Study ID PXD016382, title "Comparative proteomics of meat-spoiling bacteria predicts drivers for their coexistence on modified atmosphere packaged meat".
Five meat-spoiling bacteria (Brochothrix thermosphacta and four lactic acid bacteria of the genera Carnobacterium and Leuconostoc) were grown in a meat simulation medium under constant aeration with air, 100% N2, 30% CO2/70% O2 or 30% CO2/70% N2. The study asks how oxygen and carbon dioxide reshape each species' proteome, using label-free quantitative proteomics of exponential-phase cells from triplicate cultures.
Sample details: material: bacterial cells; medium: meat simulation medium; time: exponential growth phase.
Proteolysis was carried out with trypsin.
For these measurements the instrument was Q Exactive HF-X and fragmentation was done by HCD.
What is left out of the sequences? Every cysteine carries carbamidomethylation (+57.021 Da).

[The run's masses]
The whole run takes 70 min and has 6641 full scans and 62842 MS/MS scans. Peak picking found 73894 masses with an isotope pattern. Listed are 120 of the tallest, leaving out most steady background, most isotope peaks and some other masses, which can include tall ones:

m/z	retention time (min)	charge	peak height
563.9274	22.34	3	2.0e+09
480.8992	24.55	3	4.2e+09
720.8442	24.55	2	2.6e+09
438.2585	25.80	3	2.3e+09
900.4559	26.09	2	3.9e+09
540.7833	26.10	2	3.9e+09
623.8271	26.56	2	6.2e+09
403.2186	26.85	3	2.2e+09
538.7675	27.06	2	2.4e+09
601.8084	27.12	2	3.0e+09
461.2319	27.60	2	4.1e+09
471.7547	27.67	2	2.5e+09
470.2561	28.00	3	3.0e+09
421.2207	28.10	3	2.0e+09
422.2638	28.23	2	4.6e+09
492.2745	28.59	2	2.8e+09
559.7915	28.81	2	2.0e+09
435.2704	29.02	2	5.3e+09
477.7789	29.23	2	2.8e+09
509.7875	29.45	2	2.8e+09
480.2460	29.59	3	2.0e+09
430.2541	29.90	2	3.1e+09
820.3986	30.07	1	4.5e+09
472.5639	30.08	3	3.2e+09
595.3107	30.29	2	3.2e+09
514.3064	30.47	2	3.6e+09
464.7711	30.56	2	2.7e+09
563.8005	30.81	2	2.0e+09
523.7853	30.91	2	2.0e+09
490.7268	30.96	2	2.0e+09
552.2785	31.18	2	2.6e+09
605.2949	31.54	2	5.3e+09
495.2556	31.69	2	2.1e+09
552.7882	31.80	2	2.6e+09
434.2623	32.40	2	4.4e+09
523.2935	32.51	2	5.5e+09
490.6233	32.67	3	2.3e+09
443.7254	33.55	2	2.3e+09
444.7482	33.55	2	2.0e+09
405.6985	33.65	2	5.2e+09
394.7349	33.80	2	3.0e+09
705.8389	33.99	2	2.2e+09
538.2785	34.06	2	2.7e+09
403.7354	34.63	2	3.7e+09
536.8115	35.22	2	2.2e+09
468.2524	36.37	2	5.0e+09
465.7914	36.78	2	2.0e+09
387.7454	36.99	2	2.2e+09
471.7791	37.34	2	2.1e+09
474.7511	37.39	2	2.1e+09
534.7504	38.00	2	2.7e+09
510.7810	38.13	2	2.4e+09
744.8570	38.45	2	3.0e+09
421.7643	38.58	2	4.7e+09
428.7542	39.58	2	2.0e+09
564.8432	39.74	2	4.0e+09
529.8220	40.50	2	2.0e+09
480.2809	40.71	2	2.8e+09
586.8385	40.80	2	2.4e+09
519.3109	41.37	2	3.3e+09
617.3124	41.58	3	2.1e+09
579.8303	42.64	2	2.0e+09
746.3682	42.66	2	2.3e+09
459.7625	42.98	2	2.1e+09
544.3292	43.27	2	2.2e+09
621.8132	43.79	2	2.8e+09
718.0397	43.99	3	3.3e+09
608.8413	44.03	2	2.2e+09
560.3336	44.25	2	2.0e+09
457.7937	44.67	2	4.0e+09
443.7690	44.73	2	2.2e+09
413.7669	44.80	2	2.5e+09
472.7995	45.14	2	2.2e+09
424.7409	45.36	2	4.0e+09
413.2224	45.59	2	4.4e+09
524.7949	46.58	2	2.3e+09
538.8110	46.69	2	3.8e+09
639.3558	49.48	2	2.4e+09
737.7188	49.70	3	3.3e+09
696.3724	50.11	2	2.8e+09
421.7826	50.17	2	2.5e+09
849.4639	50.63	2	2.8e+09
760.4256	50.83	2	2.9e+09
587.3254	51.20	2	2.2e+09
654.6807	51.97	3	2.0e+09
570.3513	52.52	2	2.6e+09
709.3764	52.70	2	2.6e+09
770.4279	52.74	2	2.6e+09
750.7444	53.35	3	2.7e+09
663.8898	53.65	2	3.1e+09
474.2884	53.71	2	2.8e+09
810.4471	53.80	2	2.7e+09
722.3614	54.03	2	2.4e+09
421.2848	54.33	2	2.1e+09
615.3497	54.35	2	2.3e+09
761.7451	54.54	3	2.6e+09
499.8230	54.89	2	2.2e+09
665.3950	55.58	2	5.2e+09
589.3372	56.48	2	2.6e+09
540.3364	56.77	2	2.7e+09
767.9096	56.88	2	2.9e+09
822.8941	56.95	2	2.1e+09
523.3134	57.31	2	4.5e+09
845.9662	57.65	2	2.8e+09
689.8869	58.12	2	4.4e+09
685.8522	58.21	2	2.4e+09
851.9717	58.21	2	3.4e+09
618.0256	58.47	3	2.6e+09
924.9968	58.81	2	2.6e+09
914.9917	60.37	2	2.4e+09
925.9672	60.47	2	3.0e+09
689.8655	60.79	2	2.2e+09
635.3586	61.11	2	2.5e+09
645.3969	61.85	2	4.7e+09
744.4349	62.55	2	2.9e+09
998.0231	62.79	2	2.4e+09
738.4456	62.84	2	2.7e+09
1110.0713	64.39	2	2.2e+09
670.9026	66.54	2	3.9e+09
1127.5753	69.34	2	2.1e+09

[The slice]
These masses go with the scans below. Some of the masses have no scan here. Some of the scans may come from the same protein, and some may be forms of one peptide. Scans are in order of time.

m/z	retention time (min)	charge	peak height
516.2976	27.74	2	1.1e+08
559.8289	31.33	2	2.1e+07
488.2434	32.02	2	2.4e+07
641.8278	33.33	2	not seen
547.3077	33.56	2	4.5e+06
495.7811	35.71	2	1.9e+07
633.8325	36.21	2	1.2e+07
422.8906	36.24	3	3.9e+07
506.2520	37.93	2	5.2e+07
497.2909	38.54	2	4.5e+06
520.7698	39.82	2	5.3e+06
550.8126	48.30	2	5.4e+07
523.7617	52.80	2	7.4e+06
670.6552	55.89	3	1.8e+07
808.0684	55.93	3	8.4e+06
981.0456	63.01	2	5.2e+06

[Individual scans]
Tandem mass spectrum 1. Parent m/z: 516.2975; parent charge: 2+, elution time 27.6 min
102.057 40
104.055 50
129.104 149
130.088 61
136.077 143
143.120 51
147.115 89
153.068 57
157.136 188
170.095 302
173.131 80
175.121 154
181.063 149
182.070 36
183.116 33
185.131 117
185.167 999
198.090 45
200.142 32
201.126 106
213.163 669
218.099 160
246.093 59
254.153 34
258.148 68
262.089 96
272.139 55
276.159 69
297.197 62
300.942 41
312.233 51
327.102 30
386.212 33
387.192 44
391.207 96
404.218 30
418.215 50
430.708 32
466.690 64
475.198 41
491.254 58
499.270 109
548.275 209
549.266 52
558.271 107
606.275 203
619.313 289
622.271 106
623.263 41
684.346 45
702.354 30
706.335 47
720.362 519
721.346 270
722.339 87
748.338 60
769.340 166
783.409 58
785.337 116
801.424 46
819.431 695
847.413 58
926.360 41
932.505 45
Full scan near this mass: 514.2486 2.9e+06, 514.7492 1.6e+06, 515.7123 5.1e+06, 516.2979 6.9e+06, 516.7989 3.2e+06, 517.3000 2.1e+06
Peak identities:
y1 +K	147.115
y2 +E	276.159
y3 +Q	404.218
y4 +S	491.254
y5 +G	548.275
y6 +A	619.313
y7 +T	720.362
y8 +V	819.431
b2 +VI	213.163
b3 +V	312.233
y1-H2O	129.104
y1-NH3	130.088
y2-H2O	258.148
y3-H2O	386.212
y3-NH3	387.192
y7-H2O	702.354
y8-H2O	801.424
a2	185.167
int. VT-CO	173.131
int. VT-H2O	183.116
int. VT	201.126
imm. E	102.057
First choice: VIVTAGSQEK
Confidence in the match: secure
Source protein: NAD(P)H-quinone oxidoreductase (RAK27_10865, A0AAW9K3Q0)

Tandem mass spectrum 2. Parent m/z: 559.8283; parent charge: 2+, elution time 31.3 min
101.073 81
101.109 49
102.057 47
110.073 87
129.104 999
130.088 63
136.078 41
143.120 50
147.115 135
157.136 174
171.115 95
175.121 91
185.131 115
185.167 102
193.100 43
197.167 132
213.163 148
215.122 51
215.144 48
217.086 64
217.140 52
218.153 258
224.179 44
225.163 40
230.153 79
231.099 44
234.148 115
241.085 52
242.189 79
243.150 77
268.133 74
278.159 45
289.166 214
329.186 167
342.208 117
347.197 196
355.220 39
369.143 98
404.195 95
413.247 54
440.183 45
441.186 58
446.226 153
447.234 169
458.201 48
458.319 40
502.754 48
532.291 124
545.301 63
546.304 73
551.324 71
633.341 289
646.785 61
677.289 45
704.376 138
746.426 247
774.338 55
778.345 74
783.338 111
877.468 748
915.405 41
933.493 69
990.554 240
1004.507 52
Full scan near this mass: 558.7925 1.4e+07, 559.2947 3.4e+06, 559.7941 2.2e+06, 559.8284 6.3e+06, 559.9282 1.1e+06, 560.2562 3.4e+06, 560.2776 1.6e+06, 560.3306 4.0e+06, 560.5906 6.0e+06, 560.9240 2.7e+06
Peak identities:
y1 +R	175.121
y5	532.291
y6 +T	633.341
y7 +L	746.426
y8 +M	877.468
y9 +I	990.554
b2 +KI	242.189
b2-H2O	224.179
b2-NH3	225.163
b3-H2O	355.220
a1	101.109
imm. Q	101.073
First choice: KIMLTAQTGR
Confidence in the match: secure
Source protein: Veg family protein (RAK27_11460, A0AAW9JVH1)

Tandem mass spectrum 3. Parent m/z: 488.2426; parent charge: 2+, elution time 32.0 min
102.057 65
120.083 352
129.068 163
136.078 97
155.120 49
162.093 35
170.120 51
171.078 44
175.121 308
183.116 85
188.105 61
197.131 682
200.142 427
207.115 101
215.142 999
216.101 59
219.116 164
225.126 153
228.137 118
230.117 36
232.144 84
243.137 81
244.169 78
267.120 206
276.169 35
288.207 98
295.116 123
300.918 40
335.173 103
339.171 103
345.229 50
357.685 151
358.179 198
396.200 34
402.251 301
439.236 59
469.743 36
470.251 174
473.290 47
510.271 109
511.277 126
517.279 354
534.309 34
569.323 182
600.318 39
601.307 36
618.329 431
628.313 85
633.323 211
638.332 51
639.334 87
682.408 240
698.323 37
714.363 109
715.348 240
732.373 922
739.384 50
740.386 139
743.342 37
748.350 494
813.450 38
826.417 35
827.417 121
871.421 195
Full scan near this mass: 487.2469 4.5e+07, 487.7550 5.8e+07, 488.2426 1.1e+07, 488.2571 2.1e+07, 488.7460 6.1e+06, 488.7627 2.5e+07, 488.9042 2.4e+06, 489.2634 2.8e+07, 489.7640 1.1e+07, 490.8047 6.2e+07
Peak identities:
y1 +R	175.121
y2 +G	232.144
y3 +L	345.229
y4 +Q	473.290
y5 +C	633.323
y6 +D	748.350
b2 +NL	228.137
a2	200.142
First choice: NLDCQLGR
Confidence in the match: secure
Source protein: Veg family protein (RAK27_11460, A0AAW9JVH1)
Likely interfering peptide: FSTQAYTR (2+), giving y2 276.169, y3 439.236, y4 510.271, y5 638.332, b6 698.323, y6 739.384, y7 826.417

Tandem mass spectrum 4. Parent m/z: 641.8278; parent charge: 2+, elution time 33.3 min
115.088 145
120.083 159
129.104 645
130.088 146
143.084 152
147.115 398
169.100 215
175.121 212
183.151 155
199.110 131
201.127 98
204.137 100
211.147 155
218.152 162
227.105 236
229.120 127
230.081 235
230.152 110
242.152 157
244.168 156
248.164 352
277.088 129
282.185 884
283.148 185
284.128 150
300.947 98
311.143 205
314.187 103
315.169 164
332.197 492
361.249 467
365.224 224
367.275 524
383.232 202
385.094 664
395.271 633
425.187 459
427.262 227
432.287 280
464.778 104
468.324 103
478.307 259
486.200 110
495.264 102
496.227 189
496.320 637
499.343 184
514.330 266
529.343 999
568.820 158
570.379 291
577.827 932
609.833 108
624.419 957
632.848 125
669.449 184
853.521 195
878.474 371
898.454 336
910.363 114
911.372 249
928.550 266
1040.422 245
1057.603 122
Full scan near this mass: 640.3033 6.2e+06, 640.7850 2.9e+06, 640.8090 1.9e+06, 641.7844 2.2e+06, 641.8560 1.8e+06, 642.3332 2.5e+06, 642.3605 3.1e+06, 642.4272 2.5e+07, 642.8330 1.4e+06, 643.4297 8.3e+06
Peak identities:
y1 +K	147.115
y8	878.474
b2 +M[Oxidation]E	277.088
y1-NH3	130.088
y9-NH3(2+)	495.264
First choice: M[Oxidation]EKPGSYDVLK
Confidence in the match: probable
Source protein: NAD(P)H-quinone oxidoreductase (RAK27_10865, A0AAW9K3Q0)

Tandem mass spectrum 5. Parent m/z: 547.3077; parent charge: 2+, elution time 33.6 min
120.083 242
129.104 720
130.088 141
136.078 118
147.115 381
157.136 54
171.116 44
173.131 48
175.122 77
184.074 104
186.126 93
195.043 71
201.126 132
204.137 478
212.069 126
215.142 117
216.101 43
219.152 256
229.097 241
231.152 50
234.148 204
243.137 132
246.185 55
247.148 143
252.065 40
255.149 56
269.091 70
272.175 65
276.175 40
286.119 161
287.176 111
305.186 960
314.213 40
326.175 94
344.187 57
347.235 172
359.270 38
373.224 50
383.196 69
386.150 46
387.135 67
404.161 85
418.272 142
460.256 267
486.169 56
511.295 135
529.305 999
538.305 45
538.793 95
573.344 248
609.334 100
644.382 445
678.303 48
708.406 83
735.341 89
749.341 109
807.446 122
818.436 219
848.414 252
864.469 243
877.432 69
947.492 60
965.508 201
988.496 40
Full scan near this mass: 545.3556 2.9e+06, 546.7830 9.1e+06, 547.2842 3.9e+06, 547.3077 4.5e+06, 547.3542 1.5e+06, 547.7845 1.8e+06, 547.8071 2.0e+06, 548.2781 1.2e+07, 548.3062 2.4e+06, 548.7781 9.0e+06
Peak identities:
y1 +K	147.115
y2 +V	246.185
y3 +L	359.270
y7	818.436
y8 +F	965.508
b2 +KF	276.175
b6	735.341
b8 +LV	947.492
y1-H2O	129.104
y1-NH3	130.088
precursor-H2O(2+)	538.305
precursor-NH3(2+)	538.793
imm. F	120.083
First choice: KFTENDLVK
Confidence in the match: secure
Source protein: GNAT family N-acetyltransferase (RAK27_00245, A0AAW9JR99)

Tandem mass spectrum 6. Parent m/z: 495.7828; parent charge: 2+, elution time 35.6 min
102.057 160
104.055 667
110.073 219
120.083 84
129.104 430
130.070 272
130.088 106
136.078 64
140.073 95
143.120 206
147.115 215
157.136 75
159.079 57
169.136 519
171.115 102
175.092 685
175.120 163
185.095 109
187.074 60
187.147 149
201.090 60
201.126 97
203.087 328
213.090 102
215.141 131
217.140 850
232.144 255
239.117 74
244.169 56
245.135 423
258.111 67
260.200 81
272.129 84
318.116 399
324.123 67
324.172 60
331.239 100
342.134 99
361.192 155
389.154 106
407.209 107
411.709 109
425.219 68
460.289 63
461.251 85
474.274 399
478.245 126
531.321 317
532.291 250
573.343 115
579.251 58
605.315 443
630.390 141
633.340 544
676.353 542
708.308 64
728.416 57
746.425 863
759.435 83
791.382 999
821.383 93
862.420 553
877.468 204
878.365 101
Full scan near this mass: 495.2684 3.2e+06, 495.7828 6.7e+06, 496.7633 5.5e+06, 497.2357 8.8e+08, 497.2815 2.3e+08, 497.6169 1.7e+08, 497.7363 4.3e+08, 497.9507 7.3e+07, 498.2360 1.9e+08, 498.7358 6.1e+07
Relative to scan 2, the neutral mass is about 128.09 Da lighter. The peaks in common include that scan's y1, y5, y6, y7 and y8.
Peak identities:
y1 +R	175.120
y2 +G	232.144
y4 +QT	461.251
y5 +A	532.291
y6 +T	633.340
y7 +L	746.425
y8 +M	877.468
b2 +IM	245.135
y7-H2O	728.416
a2	217.140
imm. M	104.055
First choice: IMLTAQTGR
Confidence in the match: secure
Source protein: Veg family protein (RAK27_11460, A0AAW9JVH1)

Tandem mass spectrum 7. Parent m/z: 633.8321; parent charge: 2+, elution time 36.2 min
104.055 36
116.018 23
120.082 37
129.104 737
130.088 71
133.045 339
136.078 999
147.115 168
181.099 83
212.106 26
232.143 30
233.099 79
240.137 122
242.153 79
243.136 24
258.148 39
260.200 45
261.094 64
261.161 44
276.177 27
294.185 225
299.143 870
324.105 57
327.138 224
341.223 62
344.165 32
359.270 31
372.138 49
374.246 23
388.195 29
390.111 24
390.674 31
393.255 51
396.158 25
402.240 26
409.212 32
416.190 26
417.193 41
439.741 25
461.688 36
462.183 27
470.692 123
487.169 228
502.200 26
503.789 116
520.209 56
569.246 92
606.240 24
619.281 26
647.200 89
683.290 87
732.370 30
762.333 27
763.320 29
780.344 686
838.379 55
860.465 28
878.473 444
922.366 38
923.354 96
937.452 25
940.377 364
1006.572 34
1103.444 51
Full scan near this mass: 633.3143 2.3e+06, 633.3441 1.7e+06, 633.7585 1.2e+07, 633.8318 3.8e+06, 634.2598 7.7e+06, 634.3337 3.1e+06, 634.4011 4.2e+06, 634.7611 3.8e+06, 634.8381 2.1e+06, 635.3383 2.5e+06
Against scan 4, the neutral mass is about 15.99 Da lighter. Recurring here: that scan's y1 and y8. Shifted by that mass: scan 4's b2 to 261.094.
Peak identities:
y1 +K	147.115
y2 +L	260.200
y3 +V	359.270
y8	878.473
y8(2+)	439.741
y9 +K	1006.572
y9(2+)	503.789
b2 +ME	261.094
y1-H2O	129.104
y1-NH3	130.088
y8-H2O	860.465
a2	233.099
int. PGSYD	520.209
int. PGSYDV	619.281
imm. M	104.055
imm. Y	136.078
First choice: MEKPGSYDVLK
Confidence in the match: secure
Source protein: NAD(P)H-quinone oxidoreductase (RAK27_10865, A0AAW9K3Q0)
Likely interfering peptide: YYCPNCDFK (2+), giving y2 294.185, b2 327.138, y3 409.212, b3 487.169, y4 569.246, y5 683.290, y6 780.344, y7 940.377, y8 1103.444

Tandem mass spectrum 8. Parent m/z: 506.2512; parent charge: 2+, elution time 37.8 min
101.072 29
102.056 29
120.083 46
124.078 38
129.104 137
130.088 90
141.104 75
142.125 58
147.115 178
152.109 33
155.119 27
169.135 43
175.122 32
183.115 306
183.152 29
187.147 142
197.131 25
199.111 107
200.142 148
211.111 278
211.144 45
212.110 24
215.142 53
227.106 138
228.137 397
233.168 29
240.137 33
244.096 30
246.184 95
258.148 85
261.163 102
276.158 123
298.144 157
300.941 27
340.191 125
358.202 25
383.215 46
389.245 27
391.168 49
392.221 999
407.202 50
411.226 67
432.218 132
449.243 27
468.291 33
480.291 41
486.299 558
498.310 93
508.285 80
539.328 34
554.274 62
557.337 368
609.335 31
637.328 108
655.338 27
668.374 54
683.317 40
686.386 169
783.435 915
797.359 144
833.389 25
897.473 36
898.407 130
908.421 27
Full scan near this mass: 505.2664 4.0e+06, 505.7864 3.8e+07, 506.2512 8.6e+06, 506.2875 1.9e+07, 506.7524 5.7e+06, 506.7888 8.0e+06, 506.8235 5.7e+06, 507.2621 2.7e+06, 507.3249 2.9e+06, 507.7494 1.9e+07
Peak identities:
y1 +K	147.115
y2 +E	276.158
y3 +M	407.202
y4 +F	554.274
y5 +E	683.317
y6 +N	797.359
y7 +T	898.407
b2 +LT	215.142
y1-H2O	129.104
y1-NH3	130.088
y2-H2O	258.148
b2-H2O	197.131
a2	187.147
imm. E	102.056
imm. F	120.083
First choice: LTNEFMEK
Confidence in the match: secure
Source protein: NAD(P)H-quinone oxidoreductase (RAK27_10865, A0AAW9K3Q0)

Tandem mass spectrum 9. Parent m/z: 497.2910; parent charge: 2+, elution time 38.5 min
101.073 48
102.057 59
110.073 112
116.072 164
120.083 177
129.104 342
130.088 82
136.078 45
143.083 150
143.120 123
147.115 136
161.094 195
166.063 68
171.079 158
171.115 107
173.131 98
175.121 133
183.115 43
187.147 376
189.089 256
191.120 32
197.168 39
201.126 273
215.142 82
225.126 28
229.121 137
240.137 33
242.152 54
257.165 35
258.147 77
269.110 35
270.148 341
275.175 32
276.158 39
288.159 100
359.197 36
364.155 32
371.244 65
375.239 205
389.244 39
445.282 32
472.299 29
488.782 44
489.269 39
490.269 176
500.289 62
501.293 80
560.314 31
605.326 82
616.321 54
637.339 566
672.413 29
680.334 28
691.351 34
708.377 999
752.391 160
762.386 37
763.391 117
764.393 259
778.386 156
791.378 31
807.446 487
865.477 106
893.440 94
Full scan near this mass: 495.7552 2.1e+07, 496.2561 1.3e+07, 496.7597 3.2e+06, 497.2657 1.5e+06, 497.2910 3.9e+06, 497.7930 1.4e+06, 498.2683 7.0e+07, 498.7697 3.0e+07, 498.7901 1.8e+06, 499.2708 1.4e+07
Peak identities:
y1 +K	147.115
y2 +E	276.158
y3 +L	389.244
y6 +FTD	752.391
y7 +L	865.477
y1-H2O	129.104
y1-NH3	130.088
y2-H2O	258.147
b3-H2O	371.244
b4-H2O	472.299
precursor-NH3(2+)	488.782
imm. E	102.057
imm. F	120.083
First choice: KLFTDLEK
Confidence in the match: probable
Source protein: Class C sortase (CNY62_04235, A0A1D2LLJ2, Brochothrix thermosphacta)
Likely interfering peptide: STVAFDTVR (2+), giving y1 175.121, b2 189.089, b3 288.159, b4 359.197, y3 375.239, y4 490.269, y5 637.339, y6 708.377, y7 807.446

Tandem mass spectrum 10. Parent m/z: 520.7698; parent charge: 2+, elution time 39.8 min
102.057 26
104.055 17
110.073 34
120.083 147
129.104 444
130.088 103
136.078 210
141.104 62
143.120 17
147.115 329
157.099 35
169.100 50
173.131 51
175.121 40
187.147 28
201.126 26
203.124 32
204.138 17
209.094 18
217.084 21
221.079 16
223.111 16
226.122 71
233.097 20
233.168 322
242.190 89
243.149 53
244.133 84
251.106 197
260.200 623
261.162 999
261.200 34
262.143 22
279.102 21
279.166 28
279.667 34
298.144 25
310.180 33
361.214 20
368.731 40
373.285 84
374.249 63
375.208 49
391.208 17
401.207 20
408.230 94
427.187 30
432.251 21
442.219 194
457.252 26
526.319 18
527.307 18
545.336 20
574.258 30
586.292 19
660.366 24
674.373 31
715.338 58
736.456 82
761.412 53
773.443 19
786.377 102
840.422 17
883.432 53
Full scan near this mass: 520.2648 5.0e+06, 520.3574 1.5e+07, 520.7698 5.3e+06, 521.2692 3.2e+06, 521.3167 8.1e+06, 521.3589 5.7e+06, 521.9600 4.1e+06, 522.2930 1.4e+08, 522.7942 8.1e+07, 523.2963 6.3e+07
Peak identities:
y1 +K	147.115
y2 +Y	310.180
y3 +F	457.252
y4 +E	586.292
y5 +E	715.338
y6 +A	786.377
y7 +P	883.432
y7(2+)	442.219
b2 +GV	157.099
y1-NH3	130.088
a2	129.104
int. PAE	298.144
int. PAEE	427.187
int. PAEEF	574.258
imm. E	102.057
imm. F	120.083
imm. Y	136.078
First choice: GVPAEEFYK picked at isotope +1
Confidence in the match: secure
Source protein: GNAT family N-acetyltransferase (RAK27_00245, A0AAW9JR99)

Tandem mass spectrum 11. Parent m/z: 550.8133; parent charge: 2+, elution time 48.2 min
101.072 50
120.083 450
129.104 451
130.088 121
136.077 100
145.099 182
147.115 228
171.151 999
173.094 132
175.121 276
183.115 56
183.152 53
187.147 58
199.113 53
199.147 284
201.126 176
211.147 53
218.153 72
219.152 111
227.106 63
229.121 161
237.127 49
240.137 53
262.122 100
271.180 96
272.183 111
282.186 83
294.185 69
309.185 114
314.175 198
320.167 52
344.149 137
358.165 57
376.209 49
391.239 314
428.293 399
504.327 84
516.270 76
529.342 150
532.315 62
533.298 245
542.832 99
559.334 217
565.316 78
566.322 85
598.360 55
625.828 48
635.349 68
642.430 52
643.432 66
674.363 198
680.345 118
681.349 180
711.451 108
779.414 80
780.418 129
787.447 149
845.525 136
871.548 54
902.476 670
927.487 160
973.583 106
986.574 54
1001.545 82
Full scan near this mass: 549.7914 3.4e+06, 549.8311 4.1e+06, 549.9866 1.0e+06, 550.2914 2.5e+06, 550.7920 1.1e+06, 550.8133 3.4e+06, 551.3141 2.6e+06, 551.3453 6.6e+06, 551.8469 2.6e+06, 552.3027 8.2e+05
Peak identities:
y1 +K	147.115
y2 +A	218.153
y4 +PI	428.293
y5 +M	559.334
y6 +D	674.363
y7 +I	787.447
y8 +D	902.476
y9 +V	1001.545
b2 +VV	199.147
b3 +D	314.175
y1-H2O	129.104
y1-NH3	130.088
y2-NH3	201.126
a2	171.151
int. PIA	282.186
int. DID	344.149
First choice: VVDIDMPIAK
Confidence in the match: secure
Source protein: NAD(P)H-quinone oxidoreductase (RAK27_10865, A0AAW9K3Q0)
Likely interfering peptide: KQDLILPFK (2+), giving y2 294.185, y3 391.239, y4 504.327, b5 598.360, b6 711.451, y7 845.525, y8 973.583

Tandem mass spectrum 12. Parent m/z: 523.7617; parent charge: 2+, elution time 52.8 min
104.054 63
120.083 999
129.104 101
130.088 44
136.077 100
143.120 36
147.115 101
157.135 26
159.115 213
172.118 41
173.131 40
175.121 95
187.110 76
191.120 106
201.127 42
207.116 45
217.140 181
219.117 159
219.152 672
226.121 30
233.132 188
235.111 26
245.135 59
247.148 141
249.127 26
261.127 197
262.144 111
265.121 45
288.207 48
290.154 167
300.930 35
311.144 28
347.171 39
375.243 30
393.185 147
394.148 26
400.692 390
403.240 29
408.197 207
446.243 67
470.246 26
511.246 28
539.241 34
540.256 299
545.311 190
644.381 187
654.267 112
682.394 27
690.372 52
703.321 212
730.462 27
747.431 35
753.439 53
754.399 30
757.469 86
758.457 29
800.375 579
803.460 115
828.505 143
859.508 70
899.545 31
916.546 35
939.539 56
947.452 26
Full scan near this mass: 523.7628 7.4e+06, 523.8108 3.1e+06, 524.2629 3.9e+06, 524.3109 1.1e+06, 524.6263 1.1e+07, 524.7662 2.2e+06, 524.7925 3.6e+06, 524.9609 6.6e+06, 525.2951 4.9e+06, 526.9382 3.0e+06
Peak identities:
y1 +K	147.115
y2 +D	262.144
y3 +M	393.185
y4 +F	540.256
y5 +Y	703.321
y6 +P	800.375
y6(2+)	400.692
y7 +F	947.452
b2 +VF	247.148
y1-H2O	129.104
y1-NH3	130.088
a2	219.152
int. PY-CO	233.132
int. PY	261.127
int. YF	311.144
int. FMD	394.148
int. FPY	408.197
int. PYFM	539.241
int. PYFMD	654.267
imm. M	104.054
imm. F	120.083
imm. Y	136.077
First choice: VFPYFMDK
Confidence in the match: secure
Source protein: NAD(P)H-quinone oxidoreductase (RAK27_10865, A0AAW9K3Q0)
Likely interfering peptide: FAALVVVGDR (2+), giving y1 175.121, b2 219.117, b3 290.154, y3 347.171, b4 403.240, y4 446.243, y5 545.311, y6 644.381, b8 757.469, y8 828.505, y9 899.545

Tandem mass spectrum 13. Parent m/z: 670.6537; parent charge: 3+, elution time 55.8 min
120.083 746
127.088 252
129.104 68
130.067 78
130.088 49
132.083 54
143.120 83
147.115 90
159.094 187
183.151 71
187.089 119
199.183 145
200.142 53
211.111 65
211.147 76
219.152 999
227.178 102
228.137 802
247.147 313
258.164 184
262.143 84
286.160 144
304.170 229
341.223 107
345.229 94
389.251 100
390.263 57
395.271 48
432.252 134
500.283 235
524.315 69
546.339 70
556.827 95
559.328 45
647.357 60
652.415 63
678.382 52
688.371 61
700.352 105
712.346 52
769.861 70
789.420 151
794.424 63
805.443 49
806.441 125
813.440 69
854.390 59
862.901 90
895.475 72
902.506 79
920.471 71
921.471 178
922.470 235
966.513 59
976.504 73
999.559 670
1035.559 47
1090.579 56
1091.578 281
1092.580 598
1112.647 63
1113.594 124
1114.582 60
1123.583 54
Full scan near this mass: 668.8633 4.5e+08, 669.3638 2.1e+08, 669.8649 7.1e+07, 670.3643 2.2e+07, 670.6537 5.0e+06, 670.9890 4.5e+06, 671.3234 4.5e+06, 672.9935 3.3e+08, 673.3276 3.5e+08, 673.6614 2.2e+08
Peak identities:
y1 +K	147.115
y6	700.352
y7 +I	813.440
y8 +Y	976.504
y9 +F	1123.583
y12(2+) +GNE	712.346
y13(2+) +D	769.861
y14(2+) +W	862.901
b2 +VW	286.160
y1-H2O	129.104
y1-NH3	130.088
y14-NH3(2+)	854.390
a2	258.164
imm. F	120.083
imm. W	159.094
First choice: VWWDGNEFYIHEMGVK
Confidence in the match: secure
Source protein: GNAT family N-acetyltransferase (RAK27_00245, A0AAW9JR99)
Likely interfering peptide: IIFATFASNISR (2+), giving b2 227.178, b5 546.339, y6 647.357, y7 794.424, y8 895.475, y9 966.513

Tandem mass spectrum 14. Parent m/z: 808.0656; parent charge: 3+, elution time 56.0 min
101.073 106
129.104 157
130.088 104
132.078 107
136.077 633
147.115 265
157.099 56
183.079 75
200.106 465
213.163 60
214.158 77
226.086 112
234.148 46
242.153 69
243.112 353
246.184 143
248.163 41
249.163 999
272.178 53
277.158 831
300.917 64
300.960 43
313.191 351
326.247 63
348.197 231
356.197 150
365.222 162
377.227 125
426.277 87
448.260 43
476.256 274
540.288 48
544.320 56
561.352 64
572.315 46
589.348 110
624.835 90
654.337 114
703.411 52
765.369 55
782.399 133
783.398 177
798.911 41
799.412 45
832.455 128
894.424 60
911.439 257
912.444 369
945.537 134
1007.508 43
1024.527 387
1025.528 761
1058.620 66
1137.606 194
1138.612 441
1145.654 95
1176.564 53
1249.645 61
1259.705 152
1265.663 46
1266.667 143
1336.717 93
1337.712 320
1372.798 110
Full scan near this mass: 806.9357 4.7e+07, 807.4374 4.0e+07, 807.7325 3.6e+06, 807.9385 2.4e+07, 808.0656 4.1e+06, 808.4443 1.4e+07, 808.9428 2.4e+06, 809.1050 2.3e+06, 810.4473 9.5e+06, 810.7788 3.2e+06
Peak identities: no assignments
First choice: none found

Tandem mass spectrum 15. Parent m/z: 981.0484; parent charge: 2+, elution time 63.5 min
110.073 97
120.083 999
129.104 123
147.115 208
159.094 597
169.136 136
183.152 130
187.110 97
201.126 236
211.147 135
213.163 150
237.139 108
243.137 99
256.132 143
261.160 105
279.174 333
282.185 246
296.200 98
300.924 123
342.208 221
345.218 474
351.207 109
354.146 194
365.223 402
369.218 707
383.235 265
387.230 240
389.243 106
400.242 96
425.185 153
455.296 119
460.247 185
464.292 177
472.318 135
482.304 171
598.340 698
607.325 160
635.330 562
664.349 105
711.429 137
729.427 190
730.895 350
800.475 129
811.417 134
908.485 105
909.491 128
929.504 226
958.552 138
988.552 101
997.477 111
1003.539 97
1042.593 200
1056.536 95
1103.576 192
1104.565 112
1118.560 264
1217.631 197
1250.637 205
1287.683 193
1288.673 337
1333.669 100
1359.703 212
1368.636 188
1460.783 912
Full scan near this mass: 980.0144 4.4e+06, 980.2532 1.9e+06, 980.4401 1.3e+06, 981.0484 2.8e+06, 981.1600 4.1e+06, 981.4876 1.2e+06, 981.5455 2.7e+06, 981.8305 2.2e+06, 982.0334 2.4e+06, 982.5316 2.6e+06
Peak identities:
y1 +K	147.115
y3 +LE	389.243
y9	988.552
y10 +D	1103.576
y11 +F	1250.637
y13 +PL	1460.783
y13(2+)	730.895
b2 +IS	201.126
b4 +VS	387.230
y1-H2O	129.104
b3-H2O	282.185
b4-H2O	369.218
b5-H2O	482.304
imm. F	120.083
First choice: ISVSLPLFDETNAALLEK picked at isotope +1
Confidence in the match: probable
Source protein: Class C sortase (CNY62_04235, A0A1D2LLJ2, Brochothrix thermosphacta)

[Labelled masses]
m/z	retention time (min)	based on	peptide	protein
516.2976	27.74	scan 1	VIVTAGSQEK	NAD(P)H-quinone oxidoreductase (A0AAW9K3Q0)
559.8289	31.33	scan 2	KIMLTAQTGR	Veg family protein (A0AAW9JVH1)
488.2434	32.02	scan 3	NLDCQLGR	Veg family protein (A0AAW9JVH1)
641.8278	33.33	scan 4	M[Oxidation]EKPGSYDVLK	NAD(P)H-quinone oxidoreductase (A0AAW9K3Q0)
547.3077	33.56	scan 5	KFTENDLVK	GNAT family N-acetyltransferase (A0AAW9JR99)
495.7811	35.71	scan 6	IMLTAQTGR	Veg family protein (A0AAW9JVH1)
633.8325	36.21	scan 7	MEKPGSYDVLK	NAD(P)H-quinone oxidoreductase (A0AAW9K3Q0)
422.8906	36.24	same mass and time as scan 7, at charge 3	MEKPGSYDVLK	NAD(P)H-quinone oxidoreductase (A0AAW9K3Q0)
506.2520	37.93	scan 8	LTNEFMEK	NAD(P)H-quinone oxidoreductase (A0AAW9K3Q0)
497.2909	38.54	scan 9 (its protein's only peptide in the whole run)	KLFTDLEK	Class C sortase (A0A1D2LLJ2) (rests on one peptide)
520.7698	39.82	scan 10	GVPAEEFYK picked at isotope +1	GNAT family N-acetyltransferase (A0AAW9JR99)
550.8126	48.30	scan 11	VVDIDMPIAK	NAD(P)H-quinone oxidoreductase (A0AAW9K3Q0)
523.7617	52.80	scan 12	VFPYFMDK	NAD(P)H-quinone oxidoreductase (A0AAW9K3Q0)
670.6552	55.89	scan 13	VWWDGNEFYIHEMGVK	GNAT family N-acetyltransferase (A0AAW9JR99)
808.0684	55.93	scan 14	no label	-
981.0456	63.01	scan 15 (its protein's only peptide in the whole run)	ISVSLPLFDETNAALLEK picked at isotope +1	Class C sortase (A0A1D2LLJ2) (rests on one peptide)

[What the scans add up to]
- Scans 1, 4, 7, 8, 11 and 12: 5 peptides of NAD(P)H-quinone oxidoreductase (RAK27_10865, A0AAW9K3Q0). These scans cover residues 6-26, 166-175 and 275-290 of its 326 residues.
- Scans 2, 3 and 6: 3 peptides of Veg family protein (RAK27_11460, A0AAW9JVH1). These scans cover residues 11-28 of its 85 residues.
- Scans 5, 10 and 13: 3 peptides of GNAT family N-acetyltransferase (RAK27_00245, A0AAW9JR99). These scans cover residues 5-13, 70-85 and 120-128 of its 145 residues.
- Scans 9 and 15: 2 peptides of Class C sortase (CNY62_04235, A0A1D2LLJ2, Brochothrix thermosphacta). These scans cover residues 123-140 and 171-178 of its 398 residues.